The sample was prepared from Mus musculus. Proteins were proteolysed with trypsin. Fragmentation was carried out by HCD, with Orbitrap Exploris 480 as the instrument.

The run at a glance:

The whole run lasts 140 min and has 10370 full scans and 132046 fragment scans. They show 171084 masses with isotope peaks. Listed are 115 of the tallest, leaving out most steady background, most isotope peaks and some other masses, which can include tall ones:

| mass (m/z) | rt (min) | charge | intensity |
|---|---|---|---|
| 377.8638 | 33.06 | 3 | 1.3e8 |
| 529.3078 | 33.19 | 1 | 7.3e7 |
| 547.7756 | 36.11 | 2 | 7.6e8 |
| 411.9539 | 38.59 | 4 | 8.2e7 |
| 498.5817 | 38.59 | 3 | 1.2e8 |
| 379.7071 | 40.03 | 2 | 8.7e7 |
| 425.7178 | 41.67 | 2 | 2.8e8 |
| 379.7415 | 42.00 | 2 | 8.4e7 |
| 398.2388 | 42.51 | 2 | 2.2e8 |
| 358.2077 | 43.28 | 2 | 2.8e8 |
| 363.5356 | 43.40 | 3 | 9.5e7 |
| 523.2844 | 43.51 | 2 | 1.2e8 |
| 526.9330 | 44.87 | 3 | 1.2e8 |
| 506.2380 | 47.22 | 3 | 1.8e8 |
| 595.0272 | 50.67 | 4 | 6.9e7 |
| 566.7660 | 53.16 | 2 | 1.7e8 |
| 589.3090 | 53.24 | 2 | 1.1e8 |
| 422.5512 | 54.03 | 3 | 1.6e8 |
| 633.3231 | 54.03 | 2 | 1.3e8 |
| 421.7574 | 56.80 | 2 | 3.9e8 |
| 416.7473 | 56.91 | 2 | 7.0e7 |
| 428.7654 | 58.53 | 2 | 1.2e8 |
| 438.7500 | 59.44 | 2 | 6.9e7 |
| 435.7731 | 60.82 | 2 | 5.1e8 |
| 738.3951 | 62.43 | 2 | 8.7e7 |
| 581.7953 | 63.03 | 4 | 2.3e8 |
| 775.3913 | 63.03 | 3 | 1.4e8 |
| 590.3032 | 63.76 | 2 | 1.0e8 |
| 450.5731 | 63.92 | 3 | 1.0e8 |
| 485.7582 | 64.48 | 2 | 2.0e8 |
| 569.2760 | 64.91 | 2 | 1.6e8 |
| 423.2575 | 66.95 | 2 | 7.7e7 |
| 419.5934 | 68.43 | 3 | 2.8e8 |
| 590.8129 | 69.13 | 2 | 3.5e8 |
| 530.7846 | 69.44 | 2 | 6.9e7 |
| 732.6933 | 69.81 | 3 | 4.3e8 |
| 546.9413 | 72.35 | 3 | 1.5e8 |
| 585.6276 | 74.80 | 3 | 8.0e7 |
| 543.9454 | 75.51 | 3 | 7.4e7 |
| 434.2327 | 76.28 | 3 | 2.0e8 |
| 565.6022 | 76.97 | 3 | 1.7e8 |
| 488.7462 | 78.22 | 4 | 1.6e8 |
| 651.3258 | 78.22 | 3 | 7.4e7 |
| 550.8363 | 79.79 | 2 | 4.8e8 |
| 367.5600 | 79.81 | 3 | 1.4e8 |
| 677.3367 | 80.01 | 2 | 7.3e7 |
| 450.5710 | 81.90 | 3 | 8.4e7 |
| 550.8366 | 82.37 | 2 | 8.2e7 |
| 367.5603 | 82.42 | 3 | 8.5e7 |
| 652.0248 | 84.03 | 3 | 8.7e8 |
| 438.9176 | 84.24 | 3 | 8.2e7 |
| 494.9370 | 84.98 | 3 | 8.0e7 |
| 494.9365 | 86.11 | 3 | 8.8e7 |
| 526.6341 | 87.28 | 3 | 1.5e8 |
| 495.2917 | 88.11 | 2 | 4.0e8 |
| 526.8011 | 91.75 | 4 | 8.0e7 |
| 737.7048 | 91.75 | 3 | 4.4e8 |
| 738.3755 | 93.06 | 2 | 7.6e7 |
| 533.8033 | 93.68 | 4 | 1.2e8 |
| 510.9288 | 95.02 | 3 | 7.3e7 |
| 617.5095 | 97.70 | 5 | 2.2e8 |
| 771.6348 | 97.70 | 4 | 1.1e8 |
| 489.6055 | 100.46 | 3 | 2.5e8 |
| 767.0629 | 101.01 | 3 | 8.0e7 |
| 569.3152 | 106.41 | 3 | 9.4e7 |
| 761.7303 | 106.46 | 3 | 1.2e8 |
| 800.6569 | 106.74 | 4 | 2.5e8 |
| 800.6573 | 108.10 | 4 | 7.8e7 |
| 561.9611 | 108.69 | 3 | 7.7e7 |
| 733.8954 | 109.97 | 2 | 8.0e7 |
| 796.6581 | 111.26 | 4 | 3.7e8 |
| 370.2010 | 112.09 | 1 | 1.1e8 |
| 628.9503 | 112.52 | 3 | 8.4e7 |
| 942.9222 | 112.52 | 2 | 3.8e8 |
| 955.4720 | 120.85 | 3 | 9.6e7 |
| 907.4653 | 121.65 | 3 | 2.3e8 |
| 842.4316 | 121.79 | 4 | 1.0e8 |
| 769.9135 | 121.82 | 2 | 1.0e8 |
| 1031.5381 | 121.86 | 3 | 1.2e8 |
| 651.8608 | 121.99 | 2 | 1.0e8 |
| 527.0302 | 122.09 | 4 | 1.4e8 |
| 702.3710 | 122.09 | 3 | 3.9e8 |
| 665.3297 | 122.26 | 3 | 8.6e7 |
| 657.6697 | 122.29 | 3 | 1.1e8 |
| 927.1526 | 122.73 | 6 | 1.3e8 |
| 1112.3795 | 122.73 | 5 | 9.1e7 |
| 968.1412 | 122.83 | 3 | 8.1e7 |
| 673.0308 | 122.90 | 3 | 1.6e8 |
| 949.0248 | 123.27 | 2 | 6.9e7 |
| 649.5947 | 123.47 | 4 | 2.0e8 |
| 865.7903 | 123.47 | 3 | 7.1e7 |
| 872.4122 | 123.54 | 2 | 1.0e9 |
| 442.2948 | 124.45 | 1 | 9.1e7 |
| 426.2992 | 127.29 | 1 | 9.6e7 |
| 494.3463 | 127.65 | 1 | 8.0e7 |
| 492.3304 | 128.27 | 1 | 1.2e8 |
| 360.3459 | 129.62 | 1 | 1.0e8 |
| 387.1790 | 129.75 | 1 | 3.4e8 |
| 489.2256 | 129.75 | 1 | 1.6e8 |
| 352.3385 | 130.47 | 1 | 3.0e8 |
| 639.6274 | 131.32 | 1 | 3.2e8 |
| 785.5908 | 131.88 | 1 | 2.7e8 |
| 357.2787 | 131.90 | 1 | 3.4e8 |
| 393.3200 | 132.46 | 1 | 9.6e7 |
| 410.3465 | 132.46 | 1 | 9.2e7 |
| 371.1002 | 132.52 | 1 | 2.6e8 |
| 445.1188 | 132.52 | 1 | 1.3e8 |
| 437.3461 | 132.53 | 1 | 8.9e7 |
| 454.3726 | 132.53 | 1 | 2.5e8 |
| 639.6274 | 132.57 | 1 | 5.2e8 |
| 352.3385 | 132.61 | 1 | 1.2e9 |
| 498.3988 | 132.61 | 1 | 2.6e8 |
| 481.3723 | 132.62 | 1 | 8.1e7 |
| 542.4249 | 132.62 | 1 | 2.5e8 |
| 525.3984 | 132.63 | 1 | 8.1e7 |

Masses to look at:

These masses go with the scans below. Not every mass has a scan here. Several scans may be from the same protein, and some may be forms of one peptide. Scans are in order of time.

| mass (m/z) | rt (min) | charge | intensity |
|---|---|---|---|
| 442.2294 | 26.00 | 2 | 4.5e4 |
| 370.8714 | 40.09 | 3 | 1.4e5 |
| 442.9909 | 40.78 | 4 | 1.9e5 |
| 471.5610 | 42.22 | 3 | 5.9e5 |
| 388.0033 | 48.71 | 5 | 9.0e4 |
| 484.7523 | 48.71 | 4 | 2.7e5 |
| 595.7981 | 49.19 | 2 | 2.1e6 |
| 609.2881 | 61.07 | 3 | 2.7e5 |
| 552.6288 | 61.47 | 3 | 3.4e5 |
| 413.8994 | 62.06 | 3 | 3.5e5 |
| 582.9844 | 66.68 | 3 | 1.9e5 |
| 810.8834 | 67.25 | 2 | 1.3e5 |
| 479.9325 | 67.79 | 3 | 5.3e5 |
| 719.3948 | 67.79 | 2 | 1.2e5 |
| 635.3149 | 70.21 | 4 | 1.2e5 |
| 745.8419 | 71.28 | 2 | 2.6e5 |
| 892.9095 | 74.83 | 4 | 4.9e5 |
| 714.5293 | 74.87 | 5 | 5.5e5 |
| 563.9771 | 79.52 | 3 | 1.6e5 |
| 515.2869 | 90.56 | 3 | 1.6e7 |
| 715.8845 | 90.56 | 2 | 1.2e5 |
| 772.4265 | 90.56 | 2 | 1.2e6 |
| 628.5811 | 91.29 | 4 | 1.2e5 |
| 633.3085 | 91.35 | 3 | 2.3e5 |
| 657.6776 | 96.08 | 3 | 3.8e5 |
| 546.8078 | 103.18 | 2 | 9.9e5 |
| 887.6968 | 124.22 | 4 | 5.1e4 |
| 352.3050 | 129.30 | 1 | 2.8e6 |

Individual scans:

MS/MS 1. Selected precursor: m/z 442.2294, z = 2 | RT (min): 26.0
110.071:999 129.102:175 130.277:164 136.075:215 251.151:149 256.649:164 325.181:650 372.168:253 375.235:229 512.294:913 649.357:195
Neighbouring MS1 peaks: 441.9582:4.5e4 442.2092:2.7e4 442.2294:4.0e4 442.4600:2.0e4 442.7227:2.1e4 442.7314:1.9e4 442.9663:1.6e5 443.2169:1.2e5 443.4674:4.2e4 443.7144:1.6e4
Match: YAHHLSR [95%]
Source protein: Dipeptidyl peptidase 3 (Dpp3, Q99KK7)
Labelled peaks: y3 (375.235); y4 (512.294); y4^2+ (256.649); y5 (649.357); y5^2+ (325.181); b3 (372.168); int HL (251.151); immonium H (110.071); immonium Y (136.075)

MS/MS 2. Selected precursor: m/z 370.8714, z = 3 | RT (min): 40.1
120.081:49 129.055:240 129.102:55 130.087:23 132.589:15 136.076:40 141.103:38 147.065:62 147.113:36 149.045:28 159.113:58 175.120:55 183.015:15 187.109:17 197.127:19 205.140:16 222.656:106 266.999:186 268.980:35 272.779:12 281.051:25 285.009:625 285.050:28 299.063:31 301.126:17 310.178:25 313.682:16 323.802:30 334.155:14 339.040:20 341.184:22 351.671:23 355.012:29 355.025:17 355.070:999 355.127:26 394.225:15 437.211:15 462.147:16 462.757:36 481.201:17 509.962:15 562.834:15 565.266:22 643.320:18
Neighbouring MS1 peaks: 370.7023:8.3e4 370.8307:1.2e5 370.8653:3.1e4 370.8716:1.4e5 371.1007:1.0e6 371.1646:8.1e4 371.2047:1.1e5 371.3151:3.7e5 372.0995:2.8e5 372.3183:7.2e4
Match: SVHIDDLRR [85%]
Source protein: E3 ubiquitin-protein ligase RNF213 (Rnf213, E9Q555)
Labelled peaks: y1 (175.120); y3^2+ (222.656); y6^2+ (394.225); y7^2+ (462.757); b2 (187.109); b6^2+ (334.155); a2 (159.113)

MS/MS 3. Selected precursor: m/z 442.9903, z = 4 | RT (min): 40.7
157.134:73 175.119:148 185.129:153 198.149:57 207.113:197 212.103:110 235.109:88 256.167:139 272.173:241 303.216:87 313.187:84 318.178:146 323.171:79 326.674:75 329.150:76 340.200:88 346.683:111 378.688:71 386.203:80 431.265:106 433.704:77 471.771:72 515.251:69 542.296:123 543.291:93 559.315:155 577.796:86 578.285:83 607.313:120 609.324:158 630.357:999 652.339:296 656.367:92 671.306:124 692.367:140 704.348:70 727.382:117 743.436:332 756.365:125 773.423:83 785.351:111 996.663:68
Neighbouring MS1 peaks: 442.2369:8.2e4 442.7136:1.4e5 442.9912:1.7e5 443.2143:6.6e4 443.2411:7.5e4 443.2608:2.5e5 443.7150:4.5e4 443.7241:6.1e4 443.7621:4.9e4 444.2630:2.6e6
Match: no peptide assigned

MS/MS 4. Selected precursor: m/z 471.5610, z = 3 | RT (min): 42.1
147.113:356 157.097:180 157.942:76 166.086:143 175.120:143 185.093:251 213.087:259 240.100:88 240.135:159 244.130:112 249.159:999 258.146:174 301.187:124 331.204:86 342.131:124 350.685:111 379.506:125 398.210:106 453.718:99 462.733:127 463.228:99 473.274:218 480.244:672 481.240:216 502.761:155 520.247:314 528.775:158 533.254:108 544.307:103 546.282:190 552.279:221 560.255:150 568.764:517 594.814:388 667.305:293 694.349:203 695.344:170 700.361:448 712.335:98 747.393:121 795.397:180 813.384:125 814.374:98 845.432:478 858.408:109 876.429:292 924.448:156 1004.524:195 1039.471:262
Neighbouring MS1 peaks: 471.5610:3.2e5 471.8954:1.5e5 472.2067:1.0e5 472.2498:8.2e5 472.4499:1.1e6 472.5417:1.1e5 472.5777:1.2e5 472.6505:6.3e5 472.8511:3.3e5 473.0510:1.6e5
Match: YLPDEKDAYGNK [99%]
Source protein: Proto-oncogene c-Rel (Rel, P15307)
Labelled peaks: y1 (147.113); y4 (481.240); y5 (552.279); y6 (667.305); y7 (795.397); y7^2+ (398.210); y8 (924.448); y8^2+ (462.733); y9 (1039.471); y9^2+ (520.247); y10^2+ (568.764); y2-17 (244.130); y4-18 (463.228); y8-18^2+ (453.718); y10-17^2+ (560.255); a2 (249.159); int PDE (342.131)

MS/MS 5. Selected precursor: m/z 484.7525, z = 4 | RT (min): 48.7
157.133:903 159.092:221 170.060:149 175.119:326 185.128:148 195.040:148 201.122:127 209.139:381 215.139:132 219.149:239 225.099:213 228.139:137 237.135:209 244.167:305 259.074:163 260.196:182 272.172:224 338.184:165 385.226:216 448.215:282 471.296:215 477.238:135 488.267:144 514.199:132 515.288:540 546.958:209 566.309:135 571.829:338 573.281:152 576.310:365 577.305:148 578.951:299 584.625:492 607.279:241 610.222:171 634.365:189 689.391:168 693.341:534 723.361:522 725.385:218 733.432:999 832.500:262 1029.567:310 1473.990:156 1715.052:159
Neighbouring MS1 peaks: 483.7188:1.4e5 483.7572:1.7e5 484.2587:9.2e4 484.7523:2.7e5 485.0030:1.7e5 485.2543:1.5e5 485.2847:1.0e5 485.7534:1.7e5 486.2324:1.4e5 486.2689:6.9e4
Match: ALDNDQHLPDKLKDSAR [90%]
Source protein: E3 ubiquitin-protein ligase RNF213 (Rnf213, E9Q555)
Labelled peaks: y1 (175.119); y4 (448.215); y5 (576.310); y6 (689.391); y9 (1029.567); y9^2+ (515.288); y10^2+ (571.829); y15^3+ (584.625); b2 (185.128); a2 (157.133)

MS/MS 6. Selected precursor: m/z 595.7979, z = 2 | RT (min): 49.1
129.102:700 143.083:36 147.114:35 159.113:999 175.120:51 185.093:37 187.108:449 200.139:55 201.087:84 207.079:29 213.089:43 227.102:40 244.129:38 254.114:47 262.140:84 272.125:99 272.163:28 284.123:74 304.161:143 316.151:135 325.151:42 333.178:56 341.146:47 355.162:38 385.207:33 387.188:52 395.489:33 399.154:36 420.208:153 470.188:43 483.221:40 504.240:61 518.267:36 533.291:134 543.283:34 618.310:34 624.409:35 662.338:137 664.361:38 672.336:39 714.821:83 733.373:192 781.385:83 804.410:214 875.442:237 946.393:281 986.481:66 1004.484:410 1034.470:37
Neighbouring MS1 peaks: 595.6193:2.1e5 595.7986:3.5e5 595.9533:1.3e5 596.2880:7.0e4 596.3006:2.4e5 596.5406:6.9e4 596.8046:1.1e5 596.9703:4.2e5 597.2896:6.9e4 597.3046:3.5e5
Match: SVEAAAELSAKD [99%]
Source protein: Ptms protein (Ptms, Q66JR8)
Labelled peaks: y2 (262.140); y3 (333.178); y4 (420.208); y5 (533.291); y6 (662.338); y7 (733.373); y8 (804.410); y9 (875.442); y10 (1004.484); b2 (187.108); b3 (316.151); b4 (387.188); y2-18 (244.129); y10-18 (986.481); y11-18^2+ (543.283); a2 (159.113); int AA (143.083); int AK (200.139); int EA (201.087); int EAA-18 (254.114); int EAA (272.125); int LSA (272.163); int AAEL (385.207)

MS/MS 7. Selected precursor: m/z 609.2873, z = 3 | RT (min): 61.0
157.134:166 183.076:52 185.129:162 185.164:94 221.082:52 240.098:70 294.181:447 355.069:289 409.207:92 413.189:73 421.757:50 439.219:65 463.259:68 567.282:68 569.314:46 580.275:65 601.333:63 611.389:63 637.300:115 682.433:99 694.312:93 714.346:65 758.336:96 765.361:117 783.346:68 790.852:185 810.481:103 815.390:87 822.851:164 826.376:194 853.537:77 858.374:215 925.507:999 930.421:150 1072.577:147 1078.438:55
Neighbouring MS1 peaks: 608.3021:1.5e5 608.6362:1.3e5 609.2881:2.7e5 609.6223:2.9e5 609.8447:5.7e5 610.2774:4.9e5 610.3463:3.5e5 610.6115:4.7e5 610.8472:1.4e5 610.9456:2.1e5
Match: FHQQQNLDTFQYEK [90%]
Source protein: E3 ubiquitin-protein ligase RNF213 (Rnf213, E9Q555)
Labelled peaks: y3 (439.219); y4 (567.282); y5 (714.346); y6 (815.390); y7 (930.421); b3 (413.189); b6 (783.346); b11^2+ (694.312)

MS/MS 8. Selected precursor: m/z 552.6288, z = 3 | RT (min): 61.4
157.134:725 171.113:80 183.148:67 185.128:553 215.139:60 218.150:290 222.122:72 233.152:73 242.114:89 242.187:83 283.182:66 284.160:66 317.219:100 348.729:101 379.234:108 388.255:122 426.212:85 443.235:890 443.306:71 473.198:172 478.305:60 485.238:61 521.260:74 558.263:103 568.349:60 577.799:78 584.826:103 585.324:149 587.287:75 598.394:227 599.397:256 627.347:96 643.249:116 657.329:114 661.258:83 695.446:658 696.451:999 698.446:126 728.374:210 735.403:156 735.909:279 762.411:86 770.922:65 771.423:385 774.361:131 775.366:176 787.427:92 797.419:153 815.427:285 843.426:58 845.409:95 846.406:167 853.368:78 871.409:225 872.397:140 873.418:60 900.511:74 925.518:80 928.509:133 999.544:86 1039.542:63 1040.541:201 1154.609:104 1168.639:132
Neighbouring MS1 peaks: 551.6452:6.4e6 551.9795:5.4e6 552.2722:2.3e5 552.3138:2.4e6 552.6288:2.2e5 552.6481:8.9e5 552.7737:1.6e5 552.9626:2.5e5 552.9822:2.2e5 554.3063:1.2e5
Match: VRELESTIAVDPGNR [90%]
Source protein: D-glutamate cyclase, mitochondrial (Dglucy, Q8BH86)
Labelled peaks: y4 (443.235); y4^2+ (222.122); y5 (558.263); y6 (657.329); y7 (728.374); b5 (627.347); b7 (815.427); b8 (928.509); b9 (999.544); y4-17 (426.212); b7-18 (797.419); a7 (787.427); a8 (900.511)
Probably mixed in: IASTLKDNDPPIAVAK/3 at m/z 551.65, with b2 (185.128); y2 (218.150); y3 (317.219); y4 (388.255); y6 (598.394); y7 (695.446); y10 (1039.542)

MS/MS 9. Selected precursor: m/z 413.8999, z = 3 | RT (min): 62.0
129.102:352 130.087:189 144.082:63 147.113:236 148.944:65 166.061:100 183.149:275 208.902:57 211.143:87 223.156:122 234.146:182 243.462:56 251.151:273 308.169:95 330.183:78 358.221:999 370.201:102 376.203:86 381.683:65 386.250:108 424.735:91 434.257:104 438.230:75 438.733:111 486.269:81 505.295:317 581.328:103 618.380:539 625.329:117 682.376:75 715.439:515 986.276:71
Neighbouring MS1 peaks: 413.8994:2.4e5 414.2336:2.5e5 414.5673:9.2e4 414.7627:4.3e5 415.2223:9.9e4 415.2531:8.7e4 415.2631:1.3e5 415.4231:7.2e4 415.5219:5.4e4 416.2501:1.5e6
Match: LHLGHTFSLSK [99%]
Source protein: Leucine--tRNA ligase, cytoplasmic (Lars1, Q8BMJ2)
Labelled peaks: y1 (147.113); y2 (234.146); y4 (434.257); y5 (581.328); y6 (682.376); y8^2+ (438.733); y10^3+ (376.203); b2 (251.151); b6^2+ (330.183); y1-18 (129.102); y1-17 (130.087); y9-18^2+ (486.269); b8-18^2+ (438.230); a2 (223.156); int HLG (308.169)

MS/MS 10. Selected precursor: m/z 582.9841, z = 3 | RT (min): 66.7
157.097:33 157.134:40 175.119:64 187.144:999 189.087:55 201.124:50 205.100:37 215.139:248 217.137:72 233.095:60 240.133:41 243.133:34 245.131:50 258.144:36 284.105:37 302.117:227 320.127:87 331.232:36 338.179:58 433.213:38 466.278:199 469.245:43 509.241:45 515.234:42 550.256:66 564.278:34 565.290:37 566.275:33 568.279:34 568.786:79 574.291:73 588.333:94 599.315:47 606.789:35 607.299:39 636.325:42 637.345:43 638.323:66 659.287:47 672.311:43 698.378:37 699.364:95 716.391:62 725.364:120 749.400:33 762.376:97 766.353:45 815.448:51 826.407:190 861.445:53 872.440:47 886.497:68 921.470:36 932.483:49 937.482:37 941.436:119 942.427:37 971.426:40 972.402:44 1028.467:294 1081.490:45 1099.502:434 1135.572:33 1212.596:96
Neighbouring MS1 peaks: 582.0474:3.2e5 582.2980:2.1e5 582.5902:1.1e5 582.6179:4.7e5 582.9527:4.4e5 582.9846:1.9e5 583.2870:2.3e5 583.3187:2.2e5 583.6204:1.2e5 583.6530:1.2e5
Match: KINDQYVAVQGAELAK [90%]
Source protein: Transmembrane protein 168 (Tmem168, Q91VX9)
Labelled peaks: y3 (331.232); y6 (588.333); y7 (716.391); y9 (886.497); b5 (599.315); b6 (762.376); b7 (861.445); b8 (932.483); y2-17 (201.124); y7-18 (698.378); y7-17 (699.364)
Probably mixed in: TLSTMIASDTSGDYRK/3 at m/z 582.62, with b2 (215.139); y3 (466.278); y5 (638.323); y7 (826.407); y8 (941.436); y9 (1028.467); y10 (1099.502)

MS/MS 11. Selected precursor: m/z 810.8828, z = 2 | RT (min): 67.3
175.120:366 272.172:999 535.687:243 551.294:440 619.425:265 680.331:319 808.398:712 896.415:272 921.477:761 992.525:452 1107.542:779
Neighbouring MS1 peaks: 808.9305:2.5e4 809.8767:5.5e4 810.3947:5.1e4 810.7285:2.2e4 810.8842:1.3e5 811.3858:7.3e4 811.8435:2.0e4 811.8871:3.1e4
Match: EAANQDALQEAGTFR [99%]
Source protein: E3 ubiquitin-protein ligase RNF213 (Rnf213, E9Q555)
Labelled peaks: y1 (175.120); y5 (551.294); y6 (680.331); y7 (808.398); y8 (921.477); y9 (992.525); y10 (1107.542)

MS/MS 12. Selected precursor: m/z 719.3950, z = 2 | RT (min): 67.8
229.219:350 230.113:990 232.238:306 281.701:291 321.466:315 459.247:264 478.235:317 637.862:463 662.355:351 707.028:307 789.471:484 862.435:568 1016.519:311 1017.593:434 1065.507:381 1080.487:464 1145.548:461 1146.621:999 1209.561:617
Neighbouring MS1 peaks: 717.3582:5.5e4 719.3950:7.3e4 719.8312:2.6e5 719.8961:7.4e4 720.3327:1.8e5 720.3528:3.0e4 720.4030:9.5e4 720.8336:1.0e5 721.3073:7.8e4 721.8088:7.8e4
Match: YKEEVSTVELIK [90%]
Source protein: E3 ubiquitin-protein ligase RNF213 (Rnf213, E9Q555)
Labelled peaks: y7 (789.471); y10 (1146.621); y11^2+ (637.862); b9 (1065.507)

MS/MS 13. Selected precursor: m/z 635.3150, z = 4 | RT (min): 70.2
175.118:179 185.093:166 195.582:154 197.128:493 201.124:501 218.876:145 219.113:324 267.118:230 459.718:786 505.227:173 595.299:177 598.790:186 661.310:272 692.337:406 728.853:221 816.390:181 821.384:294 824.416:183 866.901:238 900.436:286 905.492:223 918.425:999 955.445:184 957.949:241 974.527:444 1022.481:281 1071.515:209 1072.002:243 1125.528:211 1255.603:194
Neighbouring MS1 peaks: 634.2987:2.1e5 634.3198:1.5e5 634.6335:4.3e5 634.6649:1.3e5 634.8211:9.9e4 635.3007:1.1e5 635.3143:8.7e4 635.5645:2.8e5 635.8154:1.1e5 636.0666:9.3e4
Match: LSPVVEDGAELHHHVPEGWTGGSK [60%]
Source protein: Ankyrin repeat domain-containing protein SOWAHC (Sowahc, Q8C0J6), if the peptide is right
Labelled peaks: y7 (692.337); y8 (821.384); y9 (918.425); y9^2+ (459.718); y20^2+ (1071.515); b2 (201.124); y9-18 (900.436)

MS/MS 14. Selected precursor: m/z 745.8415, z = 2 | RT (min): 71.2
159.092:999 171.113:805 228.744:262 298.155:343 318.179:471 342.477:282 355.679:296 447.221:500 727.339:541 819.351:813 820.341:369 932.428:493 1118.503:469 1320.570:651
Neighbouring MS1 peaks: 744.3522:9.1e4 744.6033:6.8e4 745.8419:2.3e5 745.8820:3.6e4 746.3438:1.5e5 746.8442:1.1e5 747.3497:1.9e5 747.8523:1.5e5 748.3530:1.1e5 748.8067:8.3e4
Match: AVSDWIDEQEKGN [99%]
Source protein: Interleukin enhancer-binding factor 3 (Ilf3, Q9Z1X4)
Labelled peaks: y3 (318.179); y4 (447.221); y7 (819.351); y8 (932.428); y9 (1118.503); y11 (1320.570); b2 (171.113); immonium W (159.092)

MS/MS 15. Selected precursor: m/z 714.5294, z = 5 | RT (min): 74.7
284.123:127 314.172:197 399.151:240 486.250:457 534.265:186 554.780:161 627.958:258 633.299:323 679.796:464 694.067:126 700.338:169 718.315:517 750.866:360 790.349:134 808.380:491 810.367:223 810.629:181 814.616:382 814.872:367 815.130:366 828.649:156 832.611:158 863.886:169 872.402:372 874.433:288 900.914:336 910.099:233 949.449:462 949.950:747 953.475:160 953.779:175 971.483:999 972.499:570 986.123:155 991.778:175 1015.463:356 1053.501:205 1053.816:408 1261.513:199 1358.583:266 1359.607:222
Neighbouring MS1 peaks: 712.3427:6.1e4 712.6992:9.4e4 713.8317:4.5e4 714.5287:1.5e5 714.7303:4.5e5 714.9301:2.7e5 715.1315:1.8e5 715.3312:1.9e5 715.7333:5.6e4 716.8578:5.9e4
Match: LEAPDADELPRSDFDPGQDTYQHPPKDSSGQR [90%]
Source protein: Aconitate hydratase, mitochondrial (Aco2, Q99KI0)
Labelled peaks: y5 (534.265); y8 (874.433); y9 (971.483); y9^2+ (486.250); y10^2+ (554.780); y12^2+ (700.338); y13^2+ (750.866); y14^2+ (808.380); y15^2+ (872.402); y16^2+ (900.914); y17^2+ (949.449); y17^3+ (633.299); y24^3+ (910.099); b3 (314.172); y9-18 (953.475); y15-17^2+ (863.886); int APD (284.123); int PDAD (399.151); int PRSDFD (718.315); y17^2+ M+1 (949.950)

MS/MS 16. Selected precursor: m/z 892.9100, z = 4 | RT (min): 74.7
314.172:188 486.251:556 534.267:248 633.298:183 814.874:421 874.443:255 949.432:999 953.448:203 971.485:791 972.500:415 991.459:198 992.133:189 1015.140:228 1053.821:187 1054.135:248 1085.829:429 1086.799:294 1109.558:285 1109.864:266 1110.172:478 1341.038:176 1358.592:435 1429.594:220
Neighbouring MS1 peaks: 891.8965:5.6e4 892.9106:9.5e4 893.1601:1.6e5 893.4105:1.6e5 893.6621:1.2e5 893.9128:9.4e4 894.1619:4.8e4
Same neutral mass as scan 15, at another charge and at about the same time. The peaks in common include scan 15's b3, y5, y8, y9, y9^2+, y17^2+ and y17^3+.
Match: LEAPDADELPRSDFDPGQDTYQHPPKDSSGQR [60%]
Source protein: Aconitate hydratase, mitochondrial (Aco2, Q99KI0), if the peptide is right
Labelled peaks: y5 (534.267); y8 (874.443); y9 (971.485); y9^2+ (486.251); y17^2+ (949.432); y17^3+ (633.298); y26^3+ (991.459); y27^3+ (1015.140); y29^3+ (1085.829); b3 (314.172)

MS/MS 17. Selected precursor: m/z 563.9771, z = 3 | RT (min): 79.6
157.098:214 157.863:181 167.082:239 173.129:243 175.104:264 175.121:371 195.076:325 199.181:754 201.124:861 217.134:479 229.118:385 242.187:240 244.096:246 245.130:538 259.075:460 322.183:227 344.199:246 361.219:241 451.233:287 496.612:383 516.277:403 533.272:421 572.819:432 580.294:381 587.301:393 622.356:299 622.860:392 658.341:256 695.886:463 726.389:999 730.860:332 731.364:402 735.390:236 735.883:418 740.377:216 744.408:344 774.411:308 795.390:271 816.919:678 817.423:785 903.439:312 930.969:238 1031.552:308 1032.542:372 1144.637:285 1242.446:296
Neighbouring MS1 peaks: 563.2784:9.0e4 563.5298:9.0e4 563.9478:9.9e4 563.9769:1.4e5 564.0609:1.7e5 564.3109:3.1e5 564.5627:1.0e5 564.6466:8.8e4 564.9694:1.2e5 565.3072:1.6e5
Match: TTPFVIKEQIGDSVR [99%]
Source protein: Interferon alpha/beta receptor 2 (Ifnar2, O35664)
Labelled peaks: y1 (175.121); y3 (361.219); y5 (533.272); y7 (774.411); y8 (903.439); y9 (1031.552); y9^2+ (516.277); y10 (1144.637); y10^2+ (572.819); y11^2+ (622.356); y12^2+ (695.886); y13^2+ (744.408); y13^3+ (496.612); y3-17 (344.199); a2 (175.104); y11^2+ M+1 (622.860)

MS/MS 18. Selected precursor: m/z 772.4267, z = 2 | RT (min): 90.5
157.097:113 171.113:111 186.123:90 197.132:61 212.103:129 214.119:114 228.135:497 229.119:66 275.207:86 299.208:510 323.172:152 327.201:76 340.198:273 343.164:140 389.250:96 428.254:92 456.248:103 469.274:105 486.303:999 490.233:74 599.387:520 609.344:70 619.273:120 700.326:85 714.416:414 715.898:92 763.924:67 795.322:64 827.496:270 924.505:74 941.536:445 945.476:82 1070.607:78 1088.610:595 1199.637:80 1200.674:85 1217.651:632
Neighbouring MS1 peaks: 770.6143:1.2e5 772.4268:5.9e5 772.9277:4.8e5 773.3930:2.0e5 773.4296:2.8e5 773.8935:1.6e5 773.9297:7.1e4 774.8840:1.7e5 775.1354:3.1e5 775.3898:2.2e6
Match: LGGVEFNIDLPNKK [99%]
Source protein: Copper transport protein ATOX1 (Atox1, O08997)
Labelled peaks: y2 (275.207); y3 (389.250); y4 (486.303); y5 (599.387); y6 (714.416); y7 (827.496); y8 (941.536); y9 (1088.610); y10 (1217.651); b2 (171.113); b3 (228.135); b4 (327.201); b5 (456.248); b9 (945.476); y4-17 (469.274); y8-17 (924.505); y9-18 (1070.607); y10-18 (1199.637); b7-17 (700.326); a4 (299.208); prec-17^2+ (763.924); int GV (157.097); int PN (212.103); int GGV (214.119); int VE (229.119); int PNK (340.198); int NID (343.164); int VEFN (490.233)

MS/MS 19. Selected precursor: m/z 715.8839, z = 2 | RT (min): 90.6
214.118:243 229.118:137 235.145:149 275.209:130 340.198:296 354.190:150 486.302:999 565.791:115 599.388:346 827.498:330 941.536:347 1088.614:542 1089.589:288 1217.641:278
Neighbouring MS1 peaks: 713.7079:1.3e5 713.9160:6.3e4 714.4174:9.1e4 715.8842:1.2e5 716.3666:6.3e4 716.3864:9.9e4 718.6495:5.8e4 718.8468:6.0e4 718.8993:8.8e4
Compared with scan 18, this peptide measures about 113.09 Da lighter. The two peak together, so the shorter may have broken off the longer in the ion source. Shared peaks include scan 18's y2, y4, y5, y7, y8, y9 and y10. Moved by the same mass: that scan's b4 to 214.118 (b3 here).
Match: GGVEFNIDLPNKK [99%]
Source protein: Copper transport protein ATOX1 (Atox1, O08997)
Labelled peaks: y2 (275.209); y4 (486.302); y5 (599.388); y7 (827.498); y8 (941.536); y9 (1088.614); y10 (1217.641); b3 (214.118); int VE (229.118); int PNK (340.198)

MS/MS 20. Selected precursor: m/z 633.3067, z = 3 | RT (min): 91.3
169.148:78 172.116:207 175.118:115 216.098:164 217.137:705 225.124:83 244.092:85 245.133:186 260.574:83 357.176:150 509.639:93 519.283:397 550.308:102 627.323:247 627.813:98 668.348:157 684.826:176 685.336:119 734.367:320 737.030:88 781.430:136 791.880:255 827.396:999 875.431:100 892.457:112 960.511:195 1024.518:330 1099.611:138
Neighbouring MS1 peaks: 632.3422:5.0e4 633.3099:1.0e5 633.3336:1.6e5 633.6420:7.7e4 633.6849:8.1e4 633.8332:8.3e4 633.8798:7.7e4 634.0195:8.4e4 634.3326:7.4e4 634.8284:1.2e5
Match: MIADVDTDSPREVFFR [90%]
Source protein: Apoptosis regulator BAX (Bax, Q07813)
Labelled peaks: y1 (175.118); y8^2+ (519.283); y10^2+ (627.323); y11^2+ (684.826); y12^2+ (734.367); y13^2+ (791.880); y14^2+ (827.396); b2 (245.133); y15-17^2+ (875.431); a2 (217.137)

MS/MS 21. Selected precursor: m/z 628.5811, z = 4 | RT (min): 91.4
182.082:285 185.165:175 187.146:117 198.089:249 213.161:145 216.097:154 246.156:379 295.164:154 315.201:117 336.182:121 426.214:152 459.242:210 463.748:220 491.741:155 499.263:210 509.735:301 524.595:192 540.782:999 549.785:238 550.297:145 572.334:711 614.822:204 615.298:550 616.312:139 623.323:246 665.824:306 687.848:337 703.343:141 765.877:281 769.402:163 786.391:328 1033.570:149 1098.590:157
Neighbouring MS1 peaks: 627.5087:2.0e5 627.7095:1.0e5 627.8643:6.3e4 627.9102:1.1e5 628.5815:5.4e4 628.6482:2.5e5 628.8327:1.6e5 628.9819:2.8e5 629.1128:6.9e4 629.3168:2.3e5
Match: VLLEAGEGLVTVTPTTGSDGRPDAR [90%]
Source protein: Dipeptidyl peptidase 3 (Dpp3, Q99KK7)
Labelled peaks: y2 (246.156); y6^2+ (336.182); y7 (786.391); y12^2+ (615.298); y13^2+ (665.824); y15^2+ (765.877); b2 (213.161); b8 (769.402); a2 (185.165)

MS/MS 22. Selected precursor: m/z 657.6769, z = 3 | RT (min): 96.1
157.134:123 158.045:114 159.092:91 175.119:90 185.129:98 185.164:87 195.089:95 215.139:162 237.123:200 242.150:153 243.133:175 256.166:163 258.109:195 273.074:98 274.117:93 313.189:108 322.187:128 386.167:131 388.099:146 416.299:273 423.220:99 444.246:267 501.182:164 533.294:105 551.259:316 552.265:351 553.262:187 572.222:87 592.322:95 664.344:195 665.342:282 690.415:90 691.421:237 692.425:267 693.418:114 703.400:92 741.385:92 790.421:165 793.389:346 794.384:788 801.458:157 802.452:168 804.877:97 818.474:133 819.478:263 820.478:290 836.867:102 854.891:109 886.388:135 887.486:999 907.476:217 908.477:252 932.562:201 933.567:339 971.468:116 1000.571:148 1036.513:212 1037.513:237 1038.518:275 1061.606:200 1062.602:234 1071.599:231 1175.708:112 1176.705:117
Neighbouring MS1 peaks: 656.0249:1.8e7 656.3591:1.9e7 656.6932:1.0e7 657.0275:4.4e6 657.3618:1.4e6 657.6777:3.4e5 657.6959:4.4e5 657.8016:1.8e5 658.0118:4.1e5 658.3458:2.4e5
Match: AGEQSWIQALPSVAKEEK [90%]
Source protein: D-glutamate cyclase, mitochondrial (Dglucy, Q8BH86)
Labelled peaks: y4 (533.294); y6 (703.400); y8 (887.486); y8^2+ (444.246); y9 (1000.571); y10 (1071.599); b3 (258.109); b4 (386.167); b9 (971.468); int IQA (313.189); immonium W (159.092)

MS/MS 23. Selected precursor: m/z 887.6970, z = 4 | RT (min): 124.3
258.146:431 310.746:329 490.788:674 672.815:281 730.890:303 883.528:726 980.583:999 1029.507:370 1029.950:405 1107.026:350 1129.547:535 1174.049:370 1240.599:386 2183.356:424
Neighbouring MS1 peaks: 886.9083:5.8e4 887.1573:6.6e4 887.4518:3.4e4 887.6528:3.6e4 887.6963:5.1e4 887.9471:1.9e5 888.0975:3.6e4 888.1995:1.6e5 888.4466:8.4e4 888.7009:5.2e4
Match: SLGLSDDDIVKFSEAEHWLDYFPPLAVQDLK [60%]
Source protein: Leucine--tRNA ligase, cytoplasmic (Lars1, Q8BMJ2), if the peptide is right
Labelled peaks: y8 (883.528); y9 (980.583); y9^2+ (490.788); b3 (258.146); b20^2+ (1129.547)

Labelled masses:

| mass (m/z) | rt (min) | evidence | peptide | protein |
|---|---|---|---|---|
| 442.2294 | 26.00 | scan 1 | YAHHLSR | Dpp3 |
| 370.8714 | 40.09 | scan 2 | SVHIDDLRR | Rnf213 |
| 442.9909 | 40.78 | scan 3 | unknown | - |
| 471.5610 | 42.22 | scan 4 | YLPDEKDAYGNK | Rel |
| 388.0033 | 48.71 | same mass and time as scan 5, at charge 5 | ALDNDQHLPDKLKDSAR | Rnf213 |
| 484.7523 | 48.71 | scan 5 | ALDNDQHLPDKLKDSAR | Rnf213 |
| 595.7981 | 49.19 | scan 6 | SVEAAAELSAKD | Ptms |
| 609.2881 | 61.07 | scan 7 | FHQQQNLDTFQYEK | Rnf213 |
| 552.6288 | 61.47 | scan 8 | VRELESTIAVDPGNR | Dglucy |
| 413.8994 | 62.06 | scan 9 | LHLGHTFSLSK | Lars1 |
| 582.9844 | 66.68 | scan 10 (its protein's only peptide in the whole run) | KINDQYVAVQGAELAK | Tmem168 (rests on one peptide) |
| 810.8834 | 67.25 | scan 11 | EAANQDALQEAGTFR | Rnf213 |
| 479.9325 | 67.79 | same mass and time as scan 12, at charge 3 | YKEEVSTVELIK | Rnf213 |
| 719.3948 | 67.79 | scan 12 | YKEEVSTVELIK | Rnf213 |
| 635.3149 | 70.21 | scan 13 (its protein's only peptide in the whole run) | LSPVVEDGAELHHHVPEGWTGGSK (uncertain) | Sowahc, if the peptide is right (rests on one peptide) |
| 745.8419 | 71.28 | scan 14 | AVSDWIDEQEKGN | Ilf3 |
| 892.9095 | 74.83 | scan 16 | LEAPDADELPRSDFDPGQDTYQHPPKDSSGQR (uncertain) | Aco2, if the peptide is right |
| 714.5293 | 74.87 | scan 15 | LEAPDADELPRSDFDPGQDTYQHPPKDSSGQR | Aco2 |
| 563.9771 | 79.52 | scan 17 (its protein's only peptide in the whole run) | TTPFVIKEQIGDSVR | Ifnar2 (rests on one peptide) |
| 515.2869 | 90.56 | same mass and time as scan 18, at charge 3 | LGGVEFNIDLPNKK | Atox1 |
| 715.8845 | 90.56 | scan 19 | GGVEFNIDLPNKK | Atox1 |
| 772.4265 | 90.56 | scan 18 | LGGVEFNIDLPNKK | Atox1 |
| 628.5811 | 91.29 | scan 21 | VLLEAGEGLVTVTPTTGSDGRPDAR | Dpp3 |
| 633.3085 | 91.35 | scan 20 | MIADVDTDSPREVFFR | Bax |
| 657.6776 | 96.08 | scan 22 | AGEQSWIQALPSVAKEEK | Dglucy |
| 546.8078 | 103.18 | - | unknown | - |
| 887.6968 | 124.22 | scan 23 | SLGLSDDDIVKFSEAEHWLDYFPPLAVQDLK (uncertain) | Lars1, if the peptide is right |
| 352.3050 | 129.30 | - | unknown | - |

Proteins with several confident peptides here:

- Scans 1 and 21: 2 peptides of Dipeptidyl peptidase 3 (Dpp3, Q99KK7). These scans cover residues 33-39 and 578-602 of its 738 residues.
- Scans 2, 5, 7, 11 and 12: 5 peptides of E3 ubiquitin-protein ligase RNF213 (Rnf213, E9Q555). These scans cover residues 1461-1477, 2135-2148, 2969-2980, 3398-3406 and 3553-3567 of its 5148 residues.
- Scans 8 and 22: 2 peptides of D-glutamate cyclase, mitochondrial (Dglucy, Q8BH86). These scans cover residues 296-310 and 554-571 of its 617 residues.
- Scans 18 and 19: 2 peptides of Copper transport protein ATOX1 (Atox1, O08997). These scans cover residues 26-39 of its 68 residues.